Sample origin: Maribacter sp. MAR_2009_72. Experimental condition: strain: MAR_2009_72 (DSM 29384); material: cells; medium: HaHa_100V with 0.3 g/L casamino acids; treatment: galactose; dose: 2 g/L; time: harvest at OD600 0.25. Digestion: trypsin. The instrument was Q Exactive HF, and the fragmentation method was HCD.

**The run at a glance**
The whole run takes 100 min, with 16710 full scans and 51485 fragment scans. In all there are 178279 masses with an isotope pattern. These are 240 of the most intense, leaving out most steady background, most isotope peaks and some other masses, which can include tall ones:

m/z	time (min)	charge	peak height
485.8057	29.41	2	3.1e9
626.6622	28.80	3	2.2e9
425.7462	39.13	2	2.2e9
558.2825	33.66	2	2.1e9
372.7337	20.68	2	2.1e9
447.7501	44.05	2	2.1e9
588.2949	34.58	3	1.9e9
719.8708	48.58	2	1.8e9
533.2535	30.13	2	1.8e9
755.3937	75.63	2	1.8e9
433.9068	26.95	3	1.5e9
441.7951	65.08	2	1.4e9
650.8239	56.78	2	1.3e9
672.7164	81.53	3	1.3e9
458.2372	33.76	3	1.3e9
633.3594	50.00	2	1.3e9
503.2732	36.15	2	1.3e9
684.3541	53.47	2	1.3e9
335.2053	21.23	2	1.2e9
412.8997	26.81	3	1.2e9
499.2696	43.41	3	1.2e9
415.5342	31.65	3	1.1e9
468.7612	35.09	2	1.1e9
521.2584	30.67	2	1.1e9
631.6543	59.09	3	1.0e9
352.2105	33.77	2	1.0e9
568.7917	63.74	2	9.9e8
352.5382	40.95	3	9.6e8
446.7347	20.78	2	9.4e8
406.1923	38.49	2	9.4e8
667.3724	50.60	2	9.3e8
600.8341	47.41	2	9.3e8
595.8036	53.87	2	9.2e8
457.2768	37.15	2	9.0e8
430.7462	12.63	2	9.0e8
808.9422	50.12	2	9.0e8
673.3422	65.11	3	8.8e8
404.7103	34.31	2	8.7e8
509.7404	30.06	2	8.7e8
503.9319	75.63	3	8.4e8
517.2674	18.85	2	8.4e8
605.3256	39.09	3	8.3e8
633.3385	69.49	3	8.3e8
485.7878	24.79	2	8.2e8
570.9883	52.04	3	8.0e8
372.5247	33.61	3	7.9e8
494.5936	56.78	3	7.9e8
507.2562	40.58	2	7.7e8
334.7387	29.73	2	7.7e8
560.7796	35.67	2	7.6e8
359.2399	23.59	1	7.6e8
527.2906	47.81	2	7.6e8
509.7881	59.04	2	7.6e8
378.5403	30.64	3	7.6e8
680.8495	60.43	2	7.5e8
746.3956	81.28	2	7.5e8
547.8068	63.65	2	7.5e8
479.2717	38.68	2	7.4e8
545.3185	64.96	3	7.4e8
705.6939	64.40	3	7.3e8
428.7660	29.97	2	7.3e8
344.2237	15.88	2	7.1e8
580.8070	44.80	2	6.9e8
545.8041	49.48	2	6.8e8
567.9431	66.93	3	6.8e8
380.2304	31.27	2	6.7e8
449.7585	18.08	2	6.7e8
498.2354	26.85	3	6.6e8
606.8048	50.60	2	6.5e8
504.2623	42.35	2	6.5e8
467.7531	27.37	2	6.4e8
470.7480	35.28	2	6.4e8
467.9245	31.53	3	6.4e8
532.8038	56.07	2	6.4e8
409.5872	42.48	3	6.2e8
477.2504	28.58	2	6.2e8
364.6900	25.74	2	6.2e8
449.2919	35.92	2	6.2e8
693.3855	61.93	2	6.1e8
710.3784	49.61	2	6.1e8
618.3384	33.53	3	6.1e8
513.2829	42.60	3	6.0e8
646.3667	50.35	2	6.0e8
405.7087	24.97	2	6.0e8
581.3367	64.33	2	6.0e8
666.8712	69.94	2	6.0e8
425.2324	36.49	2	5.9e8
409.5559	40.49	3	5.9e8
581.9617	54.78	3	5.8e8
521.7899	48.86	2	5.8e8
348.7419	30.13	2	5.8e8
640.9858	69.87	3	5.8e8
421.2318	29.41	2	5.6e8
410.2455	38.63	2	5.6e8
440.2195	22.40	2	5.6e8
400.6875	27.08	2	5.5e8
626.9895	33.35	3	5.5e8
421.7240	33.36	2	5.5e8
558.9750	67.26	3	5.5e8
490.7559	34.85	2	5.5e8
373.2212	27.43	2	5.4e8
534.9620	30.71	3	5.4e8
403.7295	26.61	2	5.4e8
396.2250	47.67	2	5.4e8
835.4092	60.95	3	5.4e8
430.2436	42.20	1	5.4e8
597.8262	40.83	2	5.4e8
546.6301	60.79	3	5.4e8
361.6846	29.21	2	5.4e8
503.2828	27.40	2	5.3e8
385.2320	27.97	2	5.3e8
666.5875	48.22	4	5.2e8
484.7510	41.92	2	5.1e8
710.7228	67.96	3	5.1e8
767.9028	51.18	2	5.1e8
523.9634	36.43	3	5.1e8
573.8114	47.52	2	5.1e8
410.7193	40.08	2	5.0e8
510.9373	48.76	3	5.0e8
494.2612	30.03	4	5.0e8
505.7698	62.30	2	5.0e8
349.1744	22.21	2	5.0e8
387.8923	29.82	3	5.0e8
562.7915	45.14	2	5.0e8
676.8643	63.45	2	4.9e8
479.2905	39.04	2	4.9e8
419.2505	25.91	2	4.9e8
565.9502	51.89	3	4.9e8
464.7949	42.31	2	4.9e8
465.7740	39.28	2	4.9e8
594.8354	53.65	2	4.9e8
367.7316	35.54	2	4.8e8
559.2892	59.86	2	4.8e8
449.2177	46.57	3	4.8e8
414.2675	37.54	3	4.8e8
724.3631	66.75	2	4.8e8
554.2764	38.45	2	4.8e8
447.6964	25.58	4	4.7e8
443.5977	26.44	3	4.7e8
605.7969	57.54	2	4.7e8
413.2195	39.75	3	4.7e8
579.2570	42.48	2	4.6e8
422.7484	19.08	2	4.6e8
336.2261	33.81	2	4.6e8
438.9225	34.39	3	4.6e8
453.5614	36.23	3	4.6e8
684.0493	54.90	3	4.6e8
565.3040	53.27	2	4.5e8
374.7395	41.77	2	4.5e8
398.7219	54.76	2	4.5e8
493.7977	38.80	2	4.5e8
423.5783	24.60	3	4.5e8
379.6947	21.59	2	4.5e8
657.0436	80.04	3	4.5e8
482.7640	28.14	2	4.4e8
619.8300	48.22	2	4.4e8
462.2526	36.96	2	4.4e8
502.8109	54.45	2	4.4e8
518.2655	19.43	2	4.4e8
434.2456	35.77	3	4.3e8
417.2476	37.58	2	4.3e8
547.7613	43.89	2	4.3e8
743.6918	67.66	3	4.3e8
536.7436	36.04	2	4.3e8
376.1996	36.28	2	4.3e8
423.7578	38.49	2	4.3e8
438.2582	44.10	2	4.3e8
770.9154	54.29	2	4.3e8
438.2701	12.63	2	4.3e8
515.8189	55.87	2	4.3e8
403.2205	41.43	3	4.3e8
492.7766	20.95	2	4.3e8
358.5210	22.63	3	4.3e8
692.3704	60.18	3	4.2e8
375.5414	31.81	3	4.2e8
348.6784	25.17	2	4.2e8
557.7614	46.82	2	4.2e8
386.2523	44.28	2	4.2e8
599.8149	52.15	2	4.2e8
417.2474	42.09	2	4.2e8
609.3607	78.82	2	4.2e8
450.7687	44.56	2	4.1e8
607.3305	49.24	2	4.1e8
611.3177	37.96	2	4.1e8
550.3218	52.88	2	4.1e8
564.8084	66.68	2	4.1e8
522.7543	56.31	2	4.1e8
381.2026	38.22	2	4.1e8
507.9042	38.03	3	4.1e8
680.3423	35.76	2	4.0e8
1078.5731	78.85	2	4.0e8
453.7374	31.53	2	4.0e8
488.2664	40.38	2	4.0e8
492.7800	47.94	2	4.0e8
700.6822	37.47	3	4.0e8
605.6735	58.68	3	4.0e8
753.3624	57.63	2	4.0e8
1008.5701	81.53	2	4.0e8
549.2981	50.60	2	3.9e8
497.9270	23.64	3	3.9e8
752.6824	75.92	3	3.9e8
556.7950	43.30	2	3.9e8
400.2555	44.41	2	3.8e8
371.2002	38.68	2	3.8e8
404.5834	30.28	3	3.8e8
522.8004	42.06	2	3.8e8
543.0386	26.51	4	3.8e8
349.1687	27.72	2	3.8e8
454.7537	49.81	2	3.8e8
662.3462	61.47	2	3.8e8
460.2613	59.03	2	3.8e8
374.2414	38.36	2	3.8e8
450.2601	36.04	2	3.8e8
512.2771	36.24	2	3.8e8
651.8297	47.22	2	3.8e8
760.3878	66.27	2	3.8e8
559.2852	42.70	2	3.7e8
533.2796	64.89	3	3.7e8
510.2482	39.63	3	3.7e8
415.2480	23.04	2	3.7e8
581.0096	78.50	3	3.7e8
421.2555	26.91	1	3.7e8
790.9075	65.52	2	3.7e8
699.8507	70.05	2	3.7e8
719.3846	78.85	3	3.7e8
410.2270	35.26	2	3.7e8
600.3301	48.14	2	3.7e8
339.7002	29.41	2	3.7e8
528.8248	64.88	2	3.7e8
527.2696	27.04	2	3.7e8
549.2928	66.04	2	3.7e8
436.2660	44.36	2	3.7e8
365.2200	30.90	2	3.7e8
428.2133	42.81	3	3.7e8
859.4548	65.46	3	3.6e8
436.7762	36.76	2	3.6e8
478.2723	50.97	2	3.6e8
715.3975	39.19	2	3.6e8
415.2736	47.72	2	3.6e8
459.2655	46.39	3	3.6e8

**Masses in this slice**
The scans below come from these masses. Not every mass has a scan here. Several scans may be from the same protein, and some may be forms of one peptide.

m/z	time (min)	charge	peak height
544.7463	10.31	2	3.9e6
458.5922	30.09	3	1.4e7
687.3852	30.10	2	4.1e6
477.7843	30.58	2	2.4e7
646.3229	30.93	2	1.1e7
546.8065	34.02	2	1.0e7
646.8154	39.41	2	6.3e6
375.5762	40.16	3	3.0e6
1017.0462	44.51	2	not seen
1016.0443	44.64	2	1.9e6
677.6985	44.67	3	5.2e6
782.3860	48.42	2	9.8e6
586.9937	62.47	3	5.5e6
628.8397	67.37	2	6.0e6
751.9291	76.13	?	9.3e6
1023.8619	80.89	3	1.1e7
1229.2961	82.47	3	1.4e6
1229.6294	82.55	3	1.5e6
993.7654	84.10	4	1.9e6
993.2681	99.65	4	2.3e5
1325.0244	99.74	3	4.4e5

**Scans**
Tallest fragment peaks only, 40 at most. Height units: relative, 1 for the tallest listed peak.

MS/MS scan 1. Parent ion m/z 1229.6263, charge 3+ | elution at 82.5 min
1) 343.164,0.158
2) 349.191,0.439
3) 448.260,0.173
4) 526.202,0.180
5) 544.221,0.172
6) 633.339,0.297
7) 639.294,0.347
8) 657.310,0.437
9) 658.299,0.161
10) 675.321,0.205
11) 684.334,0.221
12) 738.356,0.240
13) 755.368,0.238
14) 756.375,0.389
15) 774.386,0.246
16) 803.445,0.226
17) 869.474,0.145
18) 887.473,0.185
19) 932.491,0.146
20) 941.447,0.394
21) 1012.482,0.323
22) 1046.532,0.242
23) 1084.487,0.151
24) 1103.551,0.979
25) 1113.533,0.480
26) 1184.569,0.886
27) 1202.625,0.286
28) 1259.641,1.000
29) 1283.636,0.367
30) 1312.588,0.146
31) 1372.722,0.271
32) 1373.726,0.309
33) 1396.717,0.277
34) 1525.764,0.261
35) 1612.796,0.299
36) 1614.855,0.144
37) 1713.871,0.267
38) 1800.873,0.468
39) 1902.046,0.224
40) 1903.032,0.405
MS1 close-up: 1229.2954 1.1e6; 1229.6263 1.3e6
Candidate: ETETTIVINEDPVTEEGIVEILGVGNEGINAVMAK selected as M+3, 70%; or ETETTIVIN(deam)EDPVTEEGIVEILGVGNEGINAVMAK selected as M+2, 20%
A deamidated peptide is hard to tell from a heavier isotope of the unmodified one.
Marked peaks (best match): y3 349.191, y4 448.260, y6 633.339, y8 803.445, y9 932.491, y10 1046.532, y11 1103.551, y12 1202.625, y13 1259.641, y14 1372.722, y16 1614.855, b6 675.321, b7 774.386, b8 887.473, b5-H2O 544.221, b6-H2O 657.310, b7-H2O 756.375, b10-NH3 1113.533, y14 isotope 1373.726

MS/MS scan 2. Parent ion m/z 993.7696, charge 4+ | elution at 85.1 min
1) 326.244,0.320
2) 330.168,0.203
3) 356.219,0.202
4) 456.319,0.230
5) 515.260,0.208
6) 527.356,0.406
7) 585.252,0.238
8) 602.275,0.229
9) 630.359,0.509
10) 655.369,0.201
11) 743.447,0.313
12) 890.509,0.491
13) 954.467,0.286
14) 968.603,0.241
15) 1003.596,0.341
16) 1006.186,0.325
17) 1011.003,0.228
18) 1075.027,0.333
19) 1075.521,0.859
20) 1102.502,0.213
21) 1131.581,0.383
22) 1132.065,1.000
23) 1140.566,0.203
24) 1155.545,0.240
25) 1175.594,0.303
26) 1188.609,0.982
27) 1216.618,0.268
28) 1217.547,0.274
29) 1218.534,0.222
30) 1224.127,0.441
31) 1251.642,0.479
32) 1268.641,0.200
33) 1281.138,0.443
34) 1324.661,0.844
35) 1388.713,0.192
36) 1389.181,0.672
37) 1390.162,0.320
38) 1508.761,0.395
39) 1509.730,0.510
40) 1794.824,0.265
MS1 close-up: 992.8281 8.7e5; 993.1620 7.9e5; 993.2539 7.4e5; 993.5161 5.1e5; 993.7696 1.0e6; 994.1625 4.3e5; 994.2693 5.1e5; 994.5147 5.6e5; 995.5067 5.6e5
Candidate: LVILEEAWPFGNVATEITYHVQAHAFDYLDAPIVK selected as M+2, 60%
Marked peaks: y4 456.319, y5 527.356, y12 1388.713, y27++ 1508.761, y27+++ 1006.186, b3 326.244

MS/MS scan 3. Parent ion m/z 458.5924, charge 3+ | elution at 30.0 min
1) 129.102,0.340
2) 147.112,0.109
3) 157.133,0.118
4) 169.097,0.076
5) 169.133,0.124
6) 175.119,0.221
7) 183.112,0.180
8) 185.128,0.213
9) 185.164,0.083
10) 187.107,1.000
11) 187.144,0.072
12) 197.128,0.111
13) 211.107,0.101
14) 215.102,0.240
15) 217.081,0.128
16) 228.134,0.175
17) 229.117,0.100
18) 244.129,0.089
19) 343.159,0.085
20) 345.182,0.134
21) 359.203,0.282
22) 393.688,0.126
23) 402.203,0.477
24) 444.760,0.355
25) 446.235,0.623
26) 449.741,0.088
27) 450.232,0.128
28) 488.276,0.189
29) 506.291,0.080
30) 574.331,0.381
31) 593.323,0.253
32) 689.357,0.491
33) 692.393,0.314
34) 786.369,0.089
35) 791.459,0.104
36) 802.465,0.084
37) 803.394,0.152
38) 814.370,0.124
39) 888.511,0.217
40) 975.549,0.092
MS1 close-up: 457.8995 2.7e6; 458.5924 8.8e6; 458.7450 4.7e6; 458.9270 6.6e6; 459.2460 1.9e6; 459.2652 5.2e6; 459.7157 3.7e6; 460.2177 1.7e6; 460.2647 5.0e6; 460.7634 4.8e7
Candidate: DVLASPVVSGSSKK, 99%
Marked peaks: y1 147.112, y5 506.291, y6 593.323, y7 692.393, y8 791.459, y9 888.511, y9++ 444.760, y10 975.549, y10++ 488.276, b2 215.102, y1-H2O 129.102, a2 187.107, internal VSG 244.129

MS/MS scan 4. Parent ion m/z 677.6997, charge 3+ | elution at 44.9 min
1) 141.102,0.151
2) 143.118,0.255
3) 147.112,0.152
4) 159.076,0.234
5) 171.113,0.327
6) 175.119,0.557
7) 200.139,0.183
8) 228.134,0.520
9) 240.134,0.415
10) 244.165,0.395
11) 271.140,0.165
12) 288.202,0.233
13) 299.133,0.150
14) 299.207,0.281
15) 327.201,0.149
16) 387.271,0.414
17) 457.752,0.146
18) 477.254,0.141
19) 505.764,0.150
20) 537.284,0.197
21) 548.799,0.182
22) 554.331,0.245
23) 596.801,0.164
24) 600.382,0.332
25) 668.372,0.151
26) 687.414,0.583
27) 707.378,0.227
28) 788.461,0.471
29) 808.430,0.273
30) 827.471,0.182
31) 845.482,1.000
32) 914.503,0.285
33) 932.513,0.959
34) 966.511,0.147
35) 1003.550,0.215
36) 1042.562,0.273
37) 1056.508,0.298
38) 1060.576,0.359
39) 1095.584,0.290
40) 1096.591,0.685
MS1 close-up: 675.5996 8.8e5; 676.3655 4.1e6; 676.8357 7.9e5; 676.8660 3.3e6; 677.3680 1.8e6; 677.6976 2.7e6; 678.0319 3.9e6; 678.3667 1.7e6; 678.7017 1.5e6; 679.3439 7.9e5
Candidate: VAGVNITGSATGASGTSNVVIR, 99%
Marked peaks: y1 175.119, y2 288.202, y3 387.271, y5 600.382, y6 687.414, y7 788.461, y8 845.482, y9 932.513, y10 1003.550, y11 1060.576, y21++ 966.511, b2 171.113, b3 228.134, b4 327.201, b6 554.331, y8-H2O 827.471, y9-H2O 914.503, y9-H2O++ 457.752, y11-H2O 1042.562, a2 143.118, a3 200.139, a4 299.207, internal TG 159.076, internal GVN 271.140

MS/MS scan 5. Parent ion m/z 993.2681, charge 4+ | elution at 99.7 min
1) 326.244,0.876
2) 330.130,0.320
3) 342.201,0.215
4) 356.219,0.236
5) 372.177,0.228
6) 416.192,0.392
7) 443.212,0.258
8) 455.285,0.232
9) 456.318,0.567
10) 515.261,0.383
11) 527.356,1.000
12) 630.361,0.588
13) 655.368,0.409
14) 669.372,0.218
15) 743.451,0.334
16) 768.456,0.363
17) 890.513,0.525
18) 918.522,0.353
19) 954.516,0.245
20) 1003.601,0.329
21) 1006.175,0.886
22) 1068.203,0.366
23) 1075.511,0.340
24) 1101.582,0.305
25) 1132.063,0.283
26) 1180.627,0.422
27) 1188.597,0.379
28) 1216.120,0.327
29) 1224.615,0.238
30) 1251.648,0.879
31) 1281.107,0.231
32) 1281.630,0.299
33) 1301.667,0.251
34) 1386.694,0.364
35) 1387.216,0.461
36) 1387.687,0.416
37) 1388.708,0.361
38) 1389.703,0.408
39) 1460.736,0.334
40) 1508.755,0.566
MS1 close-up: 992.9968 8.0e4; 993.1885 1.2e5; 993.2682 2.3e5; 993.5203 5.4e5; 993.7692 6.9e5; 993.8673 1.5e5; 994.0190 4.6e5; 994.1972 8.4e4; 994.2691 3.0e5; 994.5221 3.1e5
Candidate: LVILEEAWPFGNVATEITYHVQAHAFDYLDAPIVK, 90%
Marked peaks: y4 456.318, y5 527.356, y8 918.522, y10 1180.627, y11 1251.648, y12 1388.708, y21++ 1216.120, y25++ 1386.694, y27++ 1508.755, y27+++ 1006.175, y28+++ 1068.203, b3 326.244, b7 768.456, b8 954.516, b25-NH3++ 1387.216, b26-NH3++ 1460.736, internal EEA 330.130, internal ILE 356.219, internal LEE 372.177, internal PFGN 416.192, internal LEEA 443.212, internal VILE 455.285, internal ITYH 515.261, y12 isotope 1389.703

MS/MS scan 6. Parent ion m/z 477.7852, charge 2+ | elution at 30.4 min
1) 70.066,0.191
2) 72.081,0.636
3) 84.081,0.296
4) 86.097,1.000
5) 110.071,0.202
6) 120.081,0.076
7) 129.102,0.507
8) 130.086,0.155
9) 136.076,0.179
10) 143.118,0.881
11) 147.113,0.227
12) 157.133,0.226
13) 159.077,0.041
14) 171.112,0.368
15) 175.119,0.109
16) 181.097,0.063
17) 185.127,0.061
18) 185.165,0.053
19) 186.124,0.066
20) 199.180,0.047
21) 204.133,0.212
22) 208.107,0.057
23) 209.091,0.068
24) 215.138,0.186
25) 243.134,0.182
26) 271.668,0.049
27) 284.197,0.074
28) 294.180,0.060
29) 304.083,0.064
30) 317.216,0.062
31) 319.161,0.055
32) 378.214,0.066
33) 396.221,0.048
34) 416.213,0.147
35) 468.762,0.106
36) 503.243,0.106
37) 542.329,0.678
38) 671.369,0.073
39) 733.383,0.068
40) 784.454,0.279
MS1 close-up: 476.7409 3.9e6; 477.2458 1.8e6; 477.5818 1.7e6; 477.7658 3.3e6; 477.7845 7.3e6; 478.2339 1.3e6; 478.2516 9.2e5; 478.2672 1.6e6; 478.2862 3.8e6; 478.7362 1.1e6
Candidate: AVLEPQGIK, 85%
Marked peaks: y1 147.113, y3 317.216, y5 542.329, y5++ 271.668, y6 671.369, y7 784.454, b2 171.112, b3 284.197, y1-H2O 129.102, y1-NH3 130.086, a2 143.118, internal LE-CO 215.138, internal LE 243.134, internal PQGI 396.221, imm. P 70.066, imm. V 72.081, imm. K-NH3 84.081, imm. L/I 86.097

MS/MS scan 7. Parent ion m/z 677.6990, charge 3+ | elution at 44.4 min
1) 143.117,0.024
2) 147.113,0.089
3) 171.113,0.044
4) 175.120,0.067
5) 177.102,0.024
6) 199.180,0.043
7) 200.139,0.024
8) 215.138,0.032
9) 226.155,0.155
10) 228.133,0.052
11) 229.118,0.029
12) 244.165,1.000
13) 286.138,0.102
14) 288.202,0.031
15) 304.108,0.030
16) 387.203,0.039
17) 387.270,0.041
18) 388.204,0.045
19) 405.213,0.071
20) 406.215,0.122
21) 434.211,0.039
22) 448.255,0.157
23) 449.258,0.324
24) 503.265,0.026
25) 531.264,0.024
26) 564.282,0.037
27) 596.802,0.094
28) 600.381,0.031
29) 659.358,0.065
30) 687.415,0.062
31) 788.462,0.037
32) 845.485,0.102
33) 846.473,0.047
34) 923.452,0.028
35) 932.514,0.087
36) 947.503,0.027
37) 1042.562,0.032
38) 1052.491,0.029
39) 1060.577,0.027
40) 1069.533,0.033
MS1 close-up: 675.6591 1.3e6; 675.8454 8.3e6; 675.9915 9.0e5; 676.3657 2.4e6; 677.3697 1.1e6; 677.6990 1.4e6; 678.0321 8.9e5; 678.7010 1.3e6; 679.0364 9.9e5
Same precursor as scan 4. Shared peaks include scan 4's y2, y3, y5, y6, y7, y8, y9 and y11.
Candidate: VAGVNITGSATGASGTSNVVIR, 99%
Marked peaks: y1 175.120, y2 288.202, y3 387.270, y5 600.381, y6 687.415, y7 788.462, y8 845.485, y9 932.514, y11 1060.577, b2 171.113, b3 228.133, y11-H2O 1042.562, a2 143.117, a3 200.139

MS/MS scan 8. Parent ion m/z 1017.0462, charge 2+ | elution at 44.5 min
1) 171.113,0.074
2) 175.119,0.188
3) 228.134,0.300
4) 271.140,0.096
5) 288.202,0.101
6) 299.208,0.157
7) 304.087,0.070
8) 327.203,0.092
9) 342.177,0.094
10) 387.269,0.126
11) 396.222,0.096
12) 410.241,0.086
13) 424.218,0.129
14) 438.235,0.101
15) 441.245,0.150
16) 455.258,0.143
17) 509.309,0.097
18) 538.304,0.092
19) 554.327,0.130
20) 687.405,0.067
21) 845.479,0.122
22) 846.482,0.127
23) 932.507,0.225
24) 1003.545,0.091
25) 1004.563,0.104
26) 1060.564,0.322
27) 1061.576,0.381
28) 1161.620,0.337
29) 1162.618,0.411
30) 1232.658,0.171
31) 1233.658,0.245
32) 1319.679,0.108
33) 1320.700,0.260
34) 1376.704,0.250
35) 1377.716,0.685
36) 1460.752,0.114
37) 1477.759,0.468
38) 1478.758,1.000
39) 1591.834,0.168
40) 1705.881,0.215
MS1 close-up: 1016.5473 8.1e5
Candidate: VAGVNITGSATGASGTSNVVIR selected as M+2, 99%
Marked peaks: y1 175.119, y2 288.202, y3 387.269, y6 687.405, y8 845.479, y9 932.507, y10 1003.545, y11 1060.564, y12 1161.620, y13 1232.658, y14 1319.679, y15 1376.704, y16 1477.759, b2 171.113, b3 228.134, b4 327.203, b5 441.245, b6 554.327, y16-NH3 1460.752, b5-NH3 424.218, a4 299.208, internal GVN 271.140, internal AGVN 342.177, y8 isotope 846.482, y11 isotope 1061.576, y12 isotope 1162.618, y13 isotope 1233.658, y15 isotope 1377.716, y16 isotope 1478.758

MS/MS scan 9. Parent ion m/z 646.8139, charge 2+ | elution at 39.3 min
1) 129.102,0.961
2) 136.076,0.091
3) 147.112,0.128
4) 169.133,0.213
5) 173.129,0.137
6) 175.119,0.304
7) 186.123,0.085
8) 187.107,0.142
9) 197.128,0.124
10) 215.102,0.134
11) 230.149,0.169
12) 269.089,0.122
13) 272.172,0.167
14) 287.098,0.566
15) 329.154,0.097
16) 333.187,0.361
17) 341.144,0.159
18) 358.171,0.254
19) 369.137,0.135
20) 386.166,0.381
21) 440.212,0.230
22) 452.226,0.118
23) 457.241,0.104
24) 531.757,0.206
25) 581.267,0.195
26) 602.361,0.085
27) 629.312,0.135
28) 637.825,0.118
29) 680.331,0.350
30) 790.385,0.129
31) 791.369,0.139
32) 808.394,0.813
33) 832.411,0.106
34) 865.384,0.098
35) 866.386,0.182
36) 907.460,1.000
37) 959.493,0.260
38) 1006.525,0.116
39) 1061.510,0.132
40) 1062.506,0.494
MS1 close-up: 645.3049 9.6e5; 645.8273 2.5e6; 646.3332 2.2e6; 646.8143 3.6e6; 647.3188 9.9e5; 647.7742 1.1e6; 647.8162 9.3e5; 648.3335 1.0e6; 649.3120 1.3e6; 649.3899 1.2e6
Candidate: N(deam)GNVVQVENYR, 90%; or NGN(deam)VVQVENYR, 5%
Too few site-determining ions to place the modification firmly.
Marked peaks (best match): y1 175.119, y3 452.226, y4 581.267, y5 680.331, y6 808.394, y7 907.460, y8 1006.525, b3 287.098, b4 386.166, y6-H2O 790.385, y6-NH3 791.369, b3-H2O 269.089, b4-NH3 369.137, a4 358.171, imm. Y 136.076

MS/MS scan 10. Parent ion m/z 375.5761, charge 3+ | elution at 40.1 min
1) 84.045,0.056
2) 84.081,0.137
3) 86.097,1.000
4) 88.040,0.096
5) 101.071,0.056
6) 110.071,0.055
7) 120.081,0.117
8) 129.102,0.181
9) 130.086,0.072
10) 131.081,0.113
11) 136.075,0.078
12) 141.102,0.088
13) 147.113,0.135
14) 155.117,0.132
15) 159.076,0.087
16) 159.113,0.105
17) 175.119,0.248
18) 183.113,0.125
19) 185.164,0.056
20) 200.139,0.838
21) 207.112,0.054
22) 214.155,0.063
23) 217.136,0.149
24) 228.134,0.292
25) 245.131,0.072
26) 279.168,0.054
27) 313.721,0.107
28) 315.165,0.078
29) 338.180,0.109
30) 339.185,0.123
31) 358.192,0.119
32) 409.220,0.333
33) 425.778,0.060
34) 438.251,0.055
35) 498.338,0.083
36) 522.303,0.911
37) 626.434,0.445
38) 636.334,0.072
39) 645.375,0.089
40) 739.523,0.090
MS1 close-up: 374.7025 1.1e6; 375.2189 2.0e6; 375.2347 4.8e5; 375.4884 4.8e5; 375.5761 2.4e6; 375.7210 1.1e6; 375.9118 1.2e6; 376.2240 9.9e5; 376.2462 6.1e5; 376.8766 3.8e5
Candidate: ASVQLPLLRK, 90%
Marked peaks: y1 147.113, y5 626.434, y5++ 313.721, y6 739.523, b2 159.076, y1-H2O 129.102, y1-NH3 130.086, y3-NH3++ 200.139, y7-NH3++ 425.778, a2 131.081, internal VQ 228.134, internal SVQ 315.165, imm. Q-NH3 84.045, imm. K-NH3 84.081, imm. L/I 86.097, imm. Q 101.071

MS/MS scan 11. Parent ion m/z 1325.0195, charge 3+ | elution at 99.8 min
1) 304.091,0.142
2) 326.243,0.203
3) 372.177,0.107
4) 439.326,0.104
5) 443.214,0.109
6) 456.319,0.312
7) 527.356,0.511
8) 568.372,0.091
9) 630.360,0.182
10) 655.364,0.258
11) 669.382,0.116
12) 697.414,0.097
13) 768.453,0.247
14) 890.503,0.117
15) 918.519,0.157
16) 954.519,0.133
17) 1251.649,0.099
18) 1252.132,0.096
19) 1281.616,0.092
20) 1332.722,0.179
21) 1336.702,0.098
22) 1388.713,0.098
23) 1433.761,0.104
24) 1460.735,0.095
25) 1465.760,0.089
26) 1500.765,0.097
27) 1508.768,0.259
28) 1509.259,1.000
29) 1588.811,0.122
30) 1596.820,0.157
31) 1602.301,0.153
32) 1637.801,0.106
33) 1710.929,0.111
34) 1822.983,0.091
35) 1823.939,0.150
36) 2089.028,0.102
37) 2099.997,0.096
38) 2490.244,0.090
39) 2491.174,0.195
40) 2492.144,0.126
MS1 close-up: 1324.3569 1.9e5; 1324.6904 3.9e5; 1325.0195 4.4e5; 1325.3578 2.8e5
Candidate: LVILEEAWPFGNVATEITYHVQ(deam)AHAFDYLDAPIVK selected as M+2, 75%; or LVILEEAWPFGN(deam)VATEITYHVQAHAFDYLDAPIVK selected as M+2, 15%
Marked peaks (best match): y4 456.319, y5 527.356, y8 918.519, y11 1251.649, y12 1388.713, y14 1588.811, y18 2089.028, y22++ 1252.132, y26++ 1460.735, y27++ 1509.259, y28++ 1602.301, y29++ 1637.801, b3 326.243, b4 439.326, b5 568.372, b6 697.414, b7 768.453, b8 954.519, y27-NH3++ 1500.765, internal LEE 372.177, internal LEEA 443.214

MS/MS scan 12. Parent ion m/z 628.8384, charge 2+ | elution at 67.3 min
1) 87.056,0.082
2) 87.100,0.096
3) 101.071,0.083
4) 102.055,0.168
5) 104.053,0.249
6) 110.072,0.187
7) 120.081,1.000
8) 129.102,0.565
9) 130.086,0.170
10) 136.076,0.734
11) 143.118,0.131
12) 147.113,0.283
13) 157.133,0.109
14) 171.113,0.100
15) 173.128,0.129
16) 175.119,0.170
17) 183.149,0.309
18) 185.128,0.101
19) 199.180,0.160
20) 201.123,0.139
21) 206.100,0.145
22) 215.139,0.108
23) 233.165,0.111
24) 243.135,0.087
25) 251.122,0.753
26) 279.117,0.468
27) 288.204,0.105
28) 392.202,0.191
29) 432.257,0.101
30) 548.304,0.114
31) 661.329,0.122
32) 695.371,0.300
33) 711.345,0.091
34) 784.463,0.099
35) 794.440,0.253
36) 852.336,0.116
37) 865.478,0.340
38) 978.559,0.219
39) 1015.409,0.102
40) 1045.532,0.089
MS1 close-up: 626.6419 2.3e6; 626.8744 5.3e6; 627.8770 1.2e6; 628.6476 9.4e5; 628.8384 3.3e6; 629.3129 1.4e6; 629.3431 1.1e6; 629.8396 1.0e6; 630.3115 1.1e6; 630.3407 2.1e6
Candidate: MFLAVFSNSLK, 99%
Marked peaks: y1 147.113, y5 548.304, y6 695.371, y7 794.440, y8 865.478, y9 978.559, b2 279.117, b3 392.202, y1-H2O 129.102, y1-NH3 130.086, a2 251.122, internal AV-CO 143.118, internal LA-CO 157.133, internal AV 171.113, internal SL-CO 173.128, internal LA 185.128, internal SL 201.123, imm. N 87.056, imm. M 104.053, imm. F 120.081

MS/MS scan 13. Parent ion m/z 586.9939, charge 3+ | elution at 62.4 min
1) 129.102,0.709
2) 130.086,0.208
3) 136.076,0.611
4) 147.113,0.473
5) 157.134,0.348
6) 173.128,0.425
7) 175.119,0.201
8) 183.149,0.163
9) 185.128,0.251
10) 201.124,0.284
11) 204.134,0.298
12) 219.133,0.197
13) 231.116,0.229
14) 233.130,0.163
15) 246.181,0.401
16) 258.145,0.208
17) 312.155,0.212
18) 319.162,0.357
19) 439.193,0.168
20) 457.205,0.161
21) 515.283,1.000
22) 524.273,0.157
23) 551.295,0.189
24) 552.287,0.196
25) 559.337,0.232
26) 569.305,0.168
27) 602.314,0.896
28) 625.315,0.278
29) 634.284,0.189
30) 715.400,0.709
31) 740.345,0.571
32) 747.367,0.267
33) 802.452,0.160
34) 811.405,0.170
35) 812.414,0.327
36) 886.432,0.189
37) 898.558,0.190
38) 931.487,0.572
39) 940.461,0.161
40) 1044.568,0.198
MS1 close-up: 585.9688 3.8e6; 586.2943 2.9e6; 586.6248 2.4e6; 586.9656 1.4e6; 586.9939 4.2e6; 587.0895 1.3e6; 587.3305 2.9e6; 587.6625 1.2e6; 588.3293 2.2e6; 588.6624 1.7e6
Candidate: LAIKNFDEILSPVDGK, 99%
Marked peaks: y1 147.113, y2 204.134, y3 319.162, y5 515.283, y5++ 258.145, y6 602.314, y7 715.400, b2 185.128, b7 802.452, b8 931.487, b9 1044.568, y1-H2O 129.102, y1-NH3 130.086, a2 157.134, internal LS-CO 173.128, internal LS 201.124, internal PVD 312.155

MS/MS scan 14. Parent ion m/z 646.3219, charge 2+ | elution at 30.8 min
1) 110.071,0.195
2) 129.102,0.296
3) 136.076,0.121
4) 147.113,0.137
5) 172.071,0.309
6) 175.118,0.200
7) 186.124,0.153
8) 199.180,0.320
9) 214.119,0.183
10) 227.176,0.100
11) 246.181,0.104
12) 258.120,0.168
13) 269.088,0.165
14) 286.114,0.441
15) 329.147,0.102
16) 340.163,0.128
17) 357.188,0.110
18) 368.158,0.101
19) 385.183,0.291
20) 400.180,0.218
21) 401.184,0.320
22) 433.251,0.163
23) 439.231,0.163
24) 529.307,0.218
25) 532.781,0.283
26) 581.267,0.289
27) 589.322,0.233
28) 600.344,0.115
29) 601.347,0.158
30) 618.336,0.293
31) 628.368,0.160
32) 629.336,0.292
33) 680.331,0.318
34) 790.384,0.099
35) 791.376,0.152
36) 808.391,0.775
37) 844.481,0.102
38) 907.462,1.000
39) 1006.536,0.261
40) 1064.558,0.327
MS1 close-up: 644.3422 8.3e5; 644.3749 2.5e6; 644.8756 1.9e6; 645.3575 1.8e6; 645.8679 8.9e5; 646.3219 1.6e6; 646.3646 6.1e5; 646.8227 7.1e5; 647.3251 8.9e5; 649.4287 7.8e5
Against scan 9, this peptide measures about 0.98 Da lighter. Shared peaks include that scan's y1, y4, y5, y6, y7 and y8. Shifted by that mass: scan 9's b3 to 286.114, b4 to 385.183.
Candidate: NGNVVQVENYR, 99%
Marked peaks: y1 175.118, y4 581.267, y5 680.331, y6 808.391, y7 907.462, y8 1006.536, b2 172.071, b3 286.114, b4 385.183, y6-H2O 790.384, y6-NH3 791.376, b3-NH3 269.088, b4-NH3 368.158, a3 258.120, a4 357.188, internal NV-CO 186.124, internal NV 214.119, imm. Y 136.076

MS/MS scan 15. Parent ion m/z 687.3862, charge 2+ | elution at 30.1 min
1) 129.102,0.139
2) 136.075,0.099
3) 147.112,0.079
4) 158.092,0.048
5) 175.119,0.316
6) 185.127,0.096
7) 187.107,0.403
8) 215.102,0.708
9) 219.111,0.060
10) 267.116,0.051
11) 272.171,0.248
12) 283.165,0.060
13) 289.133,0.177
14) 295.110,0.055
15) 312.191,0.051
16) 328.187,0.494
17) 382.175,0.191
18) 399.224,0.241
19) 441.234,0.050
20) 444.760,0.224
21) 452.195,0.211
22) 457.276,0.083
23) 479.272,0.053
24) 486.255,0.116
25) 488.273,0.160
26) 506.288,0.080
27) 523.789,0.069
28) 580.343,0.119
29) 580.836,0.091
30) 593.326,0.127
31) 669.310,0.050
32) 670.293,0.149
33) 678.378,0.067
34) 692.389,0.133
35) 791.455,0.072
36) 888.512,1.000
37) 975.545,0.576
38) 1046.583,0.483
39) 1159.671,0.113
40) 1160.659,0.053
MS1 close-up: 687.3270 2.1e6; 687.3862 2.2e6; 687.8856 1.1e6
The same neutral mass as scan 3, at another charge and at about the same time. Shared peaks include that scan's y5, y6, y7, y8, y9, y9++, y10 and y10++.
Candidate: DVLASPVVSGSSKK, 99%
Marked peaks: y1 147.112, y5 506.288, y6 593.326, y7 692.389, y8 791.455, y9 888.512, y9++ 444.760, y10 975.545, y10++ 488.273, y11 1046.583, y11++ 523.789, y12 1159.671, y12++ 580.343, b2 215.102, b3 328.187, b4 399.224, b5 486.255, y1-H2O 129.102, y10-H2O++ 479.272, a2 187.107, precursor-H2O++ 678.378, internal LA 185.127

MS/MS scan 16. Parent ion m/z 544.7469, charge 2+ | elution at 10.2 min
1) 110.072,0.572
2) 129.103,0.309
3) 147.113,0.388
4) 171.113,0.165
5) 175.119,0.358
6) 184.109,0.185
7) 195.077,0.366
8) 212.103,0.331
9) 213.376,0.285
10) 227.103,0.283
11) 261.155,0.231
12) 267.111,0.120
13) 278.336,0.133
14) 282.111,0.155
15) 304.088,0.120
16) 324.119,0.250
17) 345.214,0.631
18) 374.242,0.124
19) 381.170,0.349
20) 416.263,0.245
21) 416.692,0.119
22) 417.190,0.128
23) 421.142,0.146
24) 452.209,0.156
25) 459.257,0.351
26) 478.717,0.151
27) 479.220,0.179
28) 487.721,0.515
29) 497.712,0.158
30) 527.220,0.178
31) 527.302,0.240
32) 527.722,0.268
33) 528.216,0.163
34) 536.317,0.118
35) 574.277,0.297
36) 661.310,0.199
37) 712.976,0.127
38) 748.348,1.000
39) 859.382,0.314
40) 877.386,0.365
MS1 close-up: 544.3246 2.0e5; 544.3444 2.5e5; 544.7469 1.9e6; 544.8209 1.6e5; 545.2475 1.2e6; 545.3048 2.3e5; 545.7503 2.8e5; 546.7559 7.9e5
Candidate: NPESSDNPTK, 99%
Marked peaks: y1 147.113, y3 345.214, y4 459.257, y5 574.277, y6 661.310, y7 748.348, y8 877.386, y9++ 487.721, b2 212.103, y1-H2O 129.103, y8-H2O 859.382, y9-H2O++ 478.717, y9-NH3++ 479.220, b2-NH3 195.077, b3-NH3 324.119, a2 184.109, internal PE 227.103

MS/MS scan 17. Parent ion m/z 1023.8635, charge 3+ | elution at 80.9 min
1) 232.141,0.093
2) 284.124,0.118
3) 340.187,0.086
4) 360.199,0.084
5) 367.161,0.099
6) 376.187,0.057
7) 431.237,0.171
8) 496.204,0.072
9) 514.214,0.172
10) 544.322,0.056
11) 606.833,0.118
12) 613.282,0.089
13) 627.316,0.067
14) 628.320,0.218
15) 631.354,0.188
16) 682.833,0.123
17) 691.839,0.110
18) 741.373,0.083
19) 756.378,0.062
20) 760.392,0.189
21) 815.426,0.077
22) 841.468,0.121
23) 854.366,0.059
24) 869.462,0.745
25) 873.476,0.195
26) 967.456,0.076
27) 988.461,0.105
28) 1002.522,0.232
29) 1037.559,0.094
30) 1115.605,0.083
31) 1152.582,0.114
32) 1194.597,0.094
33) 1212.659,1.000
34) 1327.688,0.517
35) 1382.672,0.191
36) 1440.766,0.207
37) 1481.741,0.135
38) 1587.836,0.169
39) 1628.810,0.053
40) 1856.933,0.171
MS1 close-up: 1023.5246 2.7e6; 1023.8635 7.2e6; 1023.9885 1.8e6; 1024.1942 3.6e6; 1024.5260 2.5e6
Candidate: RVGWNGAIPADNEVFLDPIELESLAQGR selected as M+3, 95%
Marked peaks: y2 232.141, y3 360.199, y4 431.237, y5 544.322, y6 631.354, y7 760.392, y8 873.476, y9 1002.522, y10 1115.605, y11 1212.659, y11++ 606.833, y12 1327.688, y13 1440.766, y14 1587.836, b7 741.373, internal PAD 284.124, internal PIE 340.187, internal EVF 376.187

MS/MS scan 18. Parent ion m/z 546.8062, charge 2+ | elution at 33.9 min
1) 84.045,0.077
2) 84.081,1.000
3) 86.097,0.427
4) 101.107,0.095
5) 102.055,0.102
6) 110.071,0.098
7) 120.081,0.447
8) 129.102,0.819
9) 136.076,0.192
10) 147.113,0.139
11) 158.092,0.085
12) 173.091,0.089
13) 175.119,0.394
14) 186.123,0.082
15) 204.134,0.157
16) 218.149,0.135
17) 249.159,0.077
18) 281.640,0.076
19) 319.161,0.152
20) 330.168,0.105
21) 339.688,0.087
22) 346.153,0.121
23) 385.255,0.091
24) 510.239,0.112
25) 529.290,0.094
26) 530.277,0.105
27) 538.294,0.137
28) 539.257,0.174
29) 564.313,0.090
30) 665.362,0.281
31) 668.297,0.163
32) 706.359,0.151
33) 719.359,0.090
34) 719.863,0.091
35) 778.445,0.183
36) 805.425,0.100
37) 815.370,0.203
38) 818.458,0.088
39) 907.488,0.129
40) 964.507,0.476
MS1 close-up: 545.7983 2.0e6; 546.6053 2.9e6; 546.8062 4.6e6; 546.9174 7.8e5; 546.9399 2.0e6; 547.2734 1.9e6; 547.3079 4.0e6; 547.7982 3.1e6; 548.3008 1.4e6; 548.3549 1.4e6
Candidate: not identified

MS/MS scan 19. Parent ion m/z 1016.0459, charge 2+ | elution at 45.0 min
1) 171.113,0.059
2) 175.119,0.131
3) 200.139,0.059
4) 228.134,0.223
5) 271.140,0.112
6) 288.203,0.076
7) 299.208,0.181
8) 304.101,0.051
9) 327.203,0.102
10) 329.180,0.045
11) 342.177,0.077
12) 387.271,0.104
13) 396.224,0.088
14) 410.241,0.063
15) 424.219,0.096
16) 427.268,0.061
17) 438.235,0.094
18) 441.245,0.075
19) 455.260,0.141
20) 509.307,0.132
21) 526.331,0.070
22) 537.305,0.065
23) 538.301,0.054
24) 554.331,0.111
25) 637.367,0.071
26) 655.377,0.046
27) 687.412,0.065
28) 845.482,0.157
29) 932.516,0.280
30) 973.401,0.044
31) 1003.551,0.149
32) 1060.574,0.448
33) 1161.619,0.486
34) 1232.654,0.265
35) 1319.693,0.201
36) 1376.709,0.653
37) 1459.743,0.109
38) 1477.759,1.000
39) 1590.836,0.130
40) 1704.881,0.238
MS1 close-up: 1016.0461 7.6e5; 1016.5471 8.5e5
Same neutral mass as scan 4, in a different charge state and at about the same time. Recurring here: scan 4's y1, y2, y3, y6, y8, y9, y10 and y11.
Candidate: VAGVNITGSATGASGTSNVVIR, 99%
Marked peaks: y1 175.119, y2 288.203, y3 387.271, y6 687.412, y8 845.482, y9 932.516, y10 1003.551, y11 1060.574, y12 1161.619, y13 1232.654, y14 1319.693, y15 1376.709, y16 1477.759, y17 1590.836, y18 1704.881, b2 171.113, b3 228.134, b4 327.203, b5 441.245, b6 554.331, b7 655.377, y16-H2O 1459.743, b5-NH3 424.219, b6-NH3 537.305, b7-H2O 637.367, a3 200.139, a4 299.208, a6 526.331, internal GVN 271.140, internal NIT 329.180, internal AGVN 342.177

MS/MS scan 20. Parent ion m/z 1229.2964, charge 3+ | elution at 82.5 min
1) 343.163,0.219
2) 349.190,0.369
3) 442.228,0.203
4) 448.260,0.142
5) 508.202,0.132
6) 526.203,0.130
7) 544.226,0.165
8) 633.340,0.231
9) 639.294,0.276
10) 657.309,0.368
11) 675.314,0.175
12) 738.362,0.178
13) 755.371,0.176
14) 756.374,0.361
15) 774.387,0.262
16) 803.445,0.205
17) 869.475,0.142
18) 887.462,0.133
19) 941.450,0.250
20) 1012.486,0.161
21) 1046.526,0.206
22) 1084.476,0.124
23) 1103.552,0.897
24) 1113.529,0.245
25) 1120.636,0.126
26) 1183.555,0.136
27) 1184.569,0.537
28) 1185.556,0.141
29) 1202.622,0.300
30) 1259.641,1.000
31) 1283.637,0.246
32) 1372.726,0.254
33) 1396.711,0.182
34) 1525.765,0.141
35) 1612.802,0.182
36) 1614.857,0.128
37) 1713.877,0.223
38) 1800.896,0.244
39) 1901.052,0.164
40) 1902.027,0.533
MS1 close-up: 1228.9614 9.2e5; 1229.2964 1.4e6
Candidate: ETETTIVINEDPVTEEGIVEILGVGNEGINAVMAK selected as M+2, 85%; or ETETTIVIN(deam)EDPVTEEGIVEILGVGNEGINAVMAK selected as M+1, 5%
A deamidated peptide is hard to tell from a heavier isotope of the unmodified one.
Marked peaks (best match): y3 349.190, y4 448.260, y6 633.340, y8 803.445, y10 1046.526, y11 1103.552, y12 1202.622, y13 1259.641, y14 1372.726, y16 1614.857, b6 675.314, b7 774.387, b5-H2O 544.226, b6-H2O 657.309, b7-H2O 756.374, b10-NH3 1113.529

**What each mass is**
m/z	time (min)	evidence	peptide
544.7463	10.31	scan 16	NPESSDNPTK
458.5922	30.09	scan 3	DVLASPVVSGSSKK
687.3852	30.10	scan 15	DVLASPVVSGSSKK
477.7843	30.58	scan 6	AVLEPQGIK
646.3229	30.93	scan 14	NGNVVQVENYR
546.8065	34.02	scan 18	unlabelled
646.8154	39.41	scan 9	N(deam)GNVVQVENYR (site uncertain)
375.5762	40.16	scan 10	ASVQLPLLRK
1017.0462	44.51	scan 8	VAGVNITGSATGASGTSNVVIR selected as M+2
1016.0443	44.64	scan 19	VAGVNITGSATGASGTSNVVIR
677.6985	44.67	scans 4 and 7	VAGVNITGSATGASGTSNVVIR
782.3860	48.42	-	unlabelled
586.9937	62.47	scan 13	LAIKNFDEILSPVDGK
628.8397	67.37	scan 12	MFLAVFSNSLK
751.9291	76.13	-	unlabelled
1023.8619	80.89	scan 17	RVGWNGAIPADNEVFLDPIELESLAQGR selected as M+3
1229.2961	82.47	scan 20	ETETTIVINEDPVTEEGIVEILGVGNEGINAVMAK selected as M+2
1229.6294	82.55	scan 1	ETETTIVINEDPVTEEGIVEILGVGNEGINAVMAK selected as M+3 (uncertain)
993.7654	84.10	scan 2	LVILEEAWPFGNVATEITYHVQAHAFDYLDAPIVK selected as M+2 (uncertain)
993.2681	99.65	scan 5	LVILEEAWPFGNVATEITYHVQAHAFDYLDAPIVK
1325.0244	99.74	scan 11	LVILEEAWPFGNVATEITYHVQ(deam)AHAFDYLDAPIVK selected as M+2 (uncertain)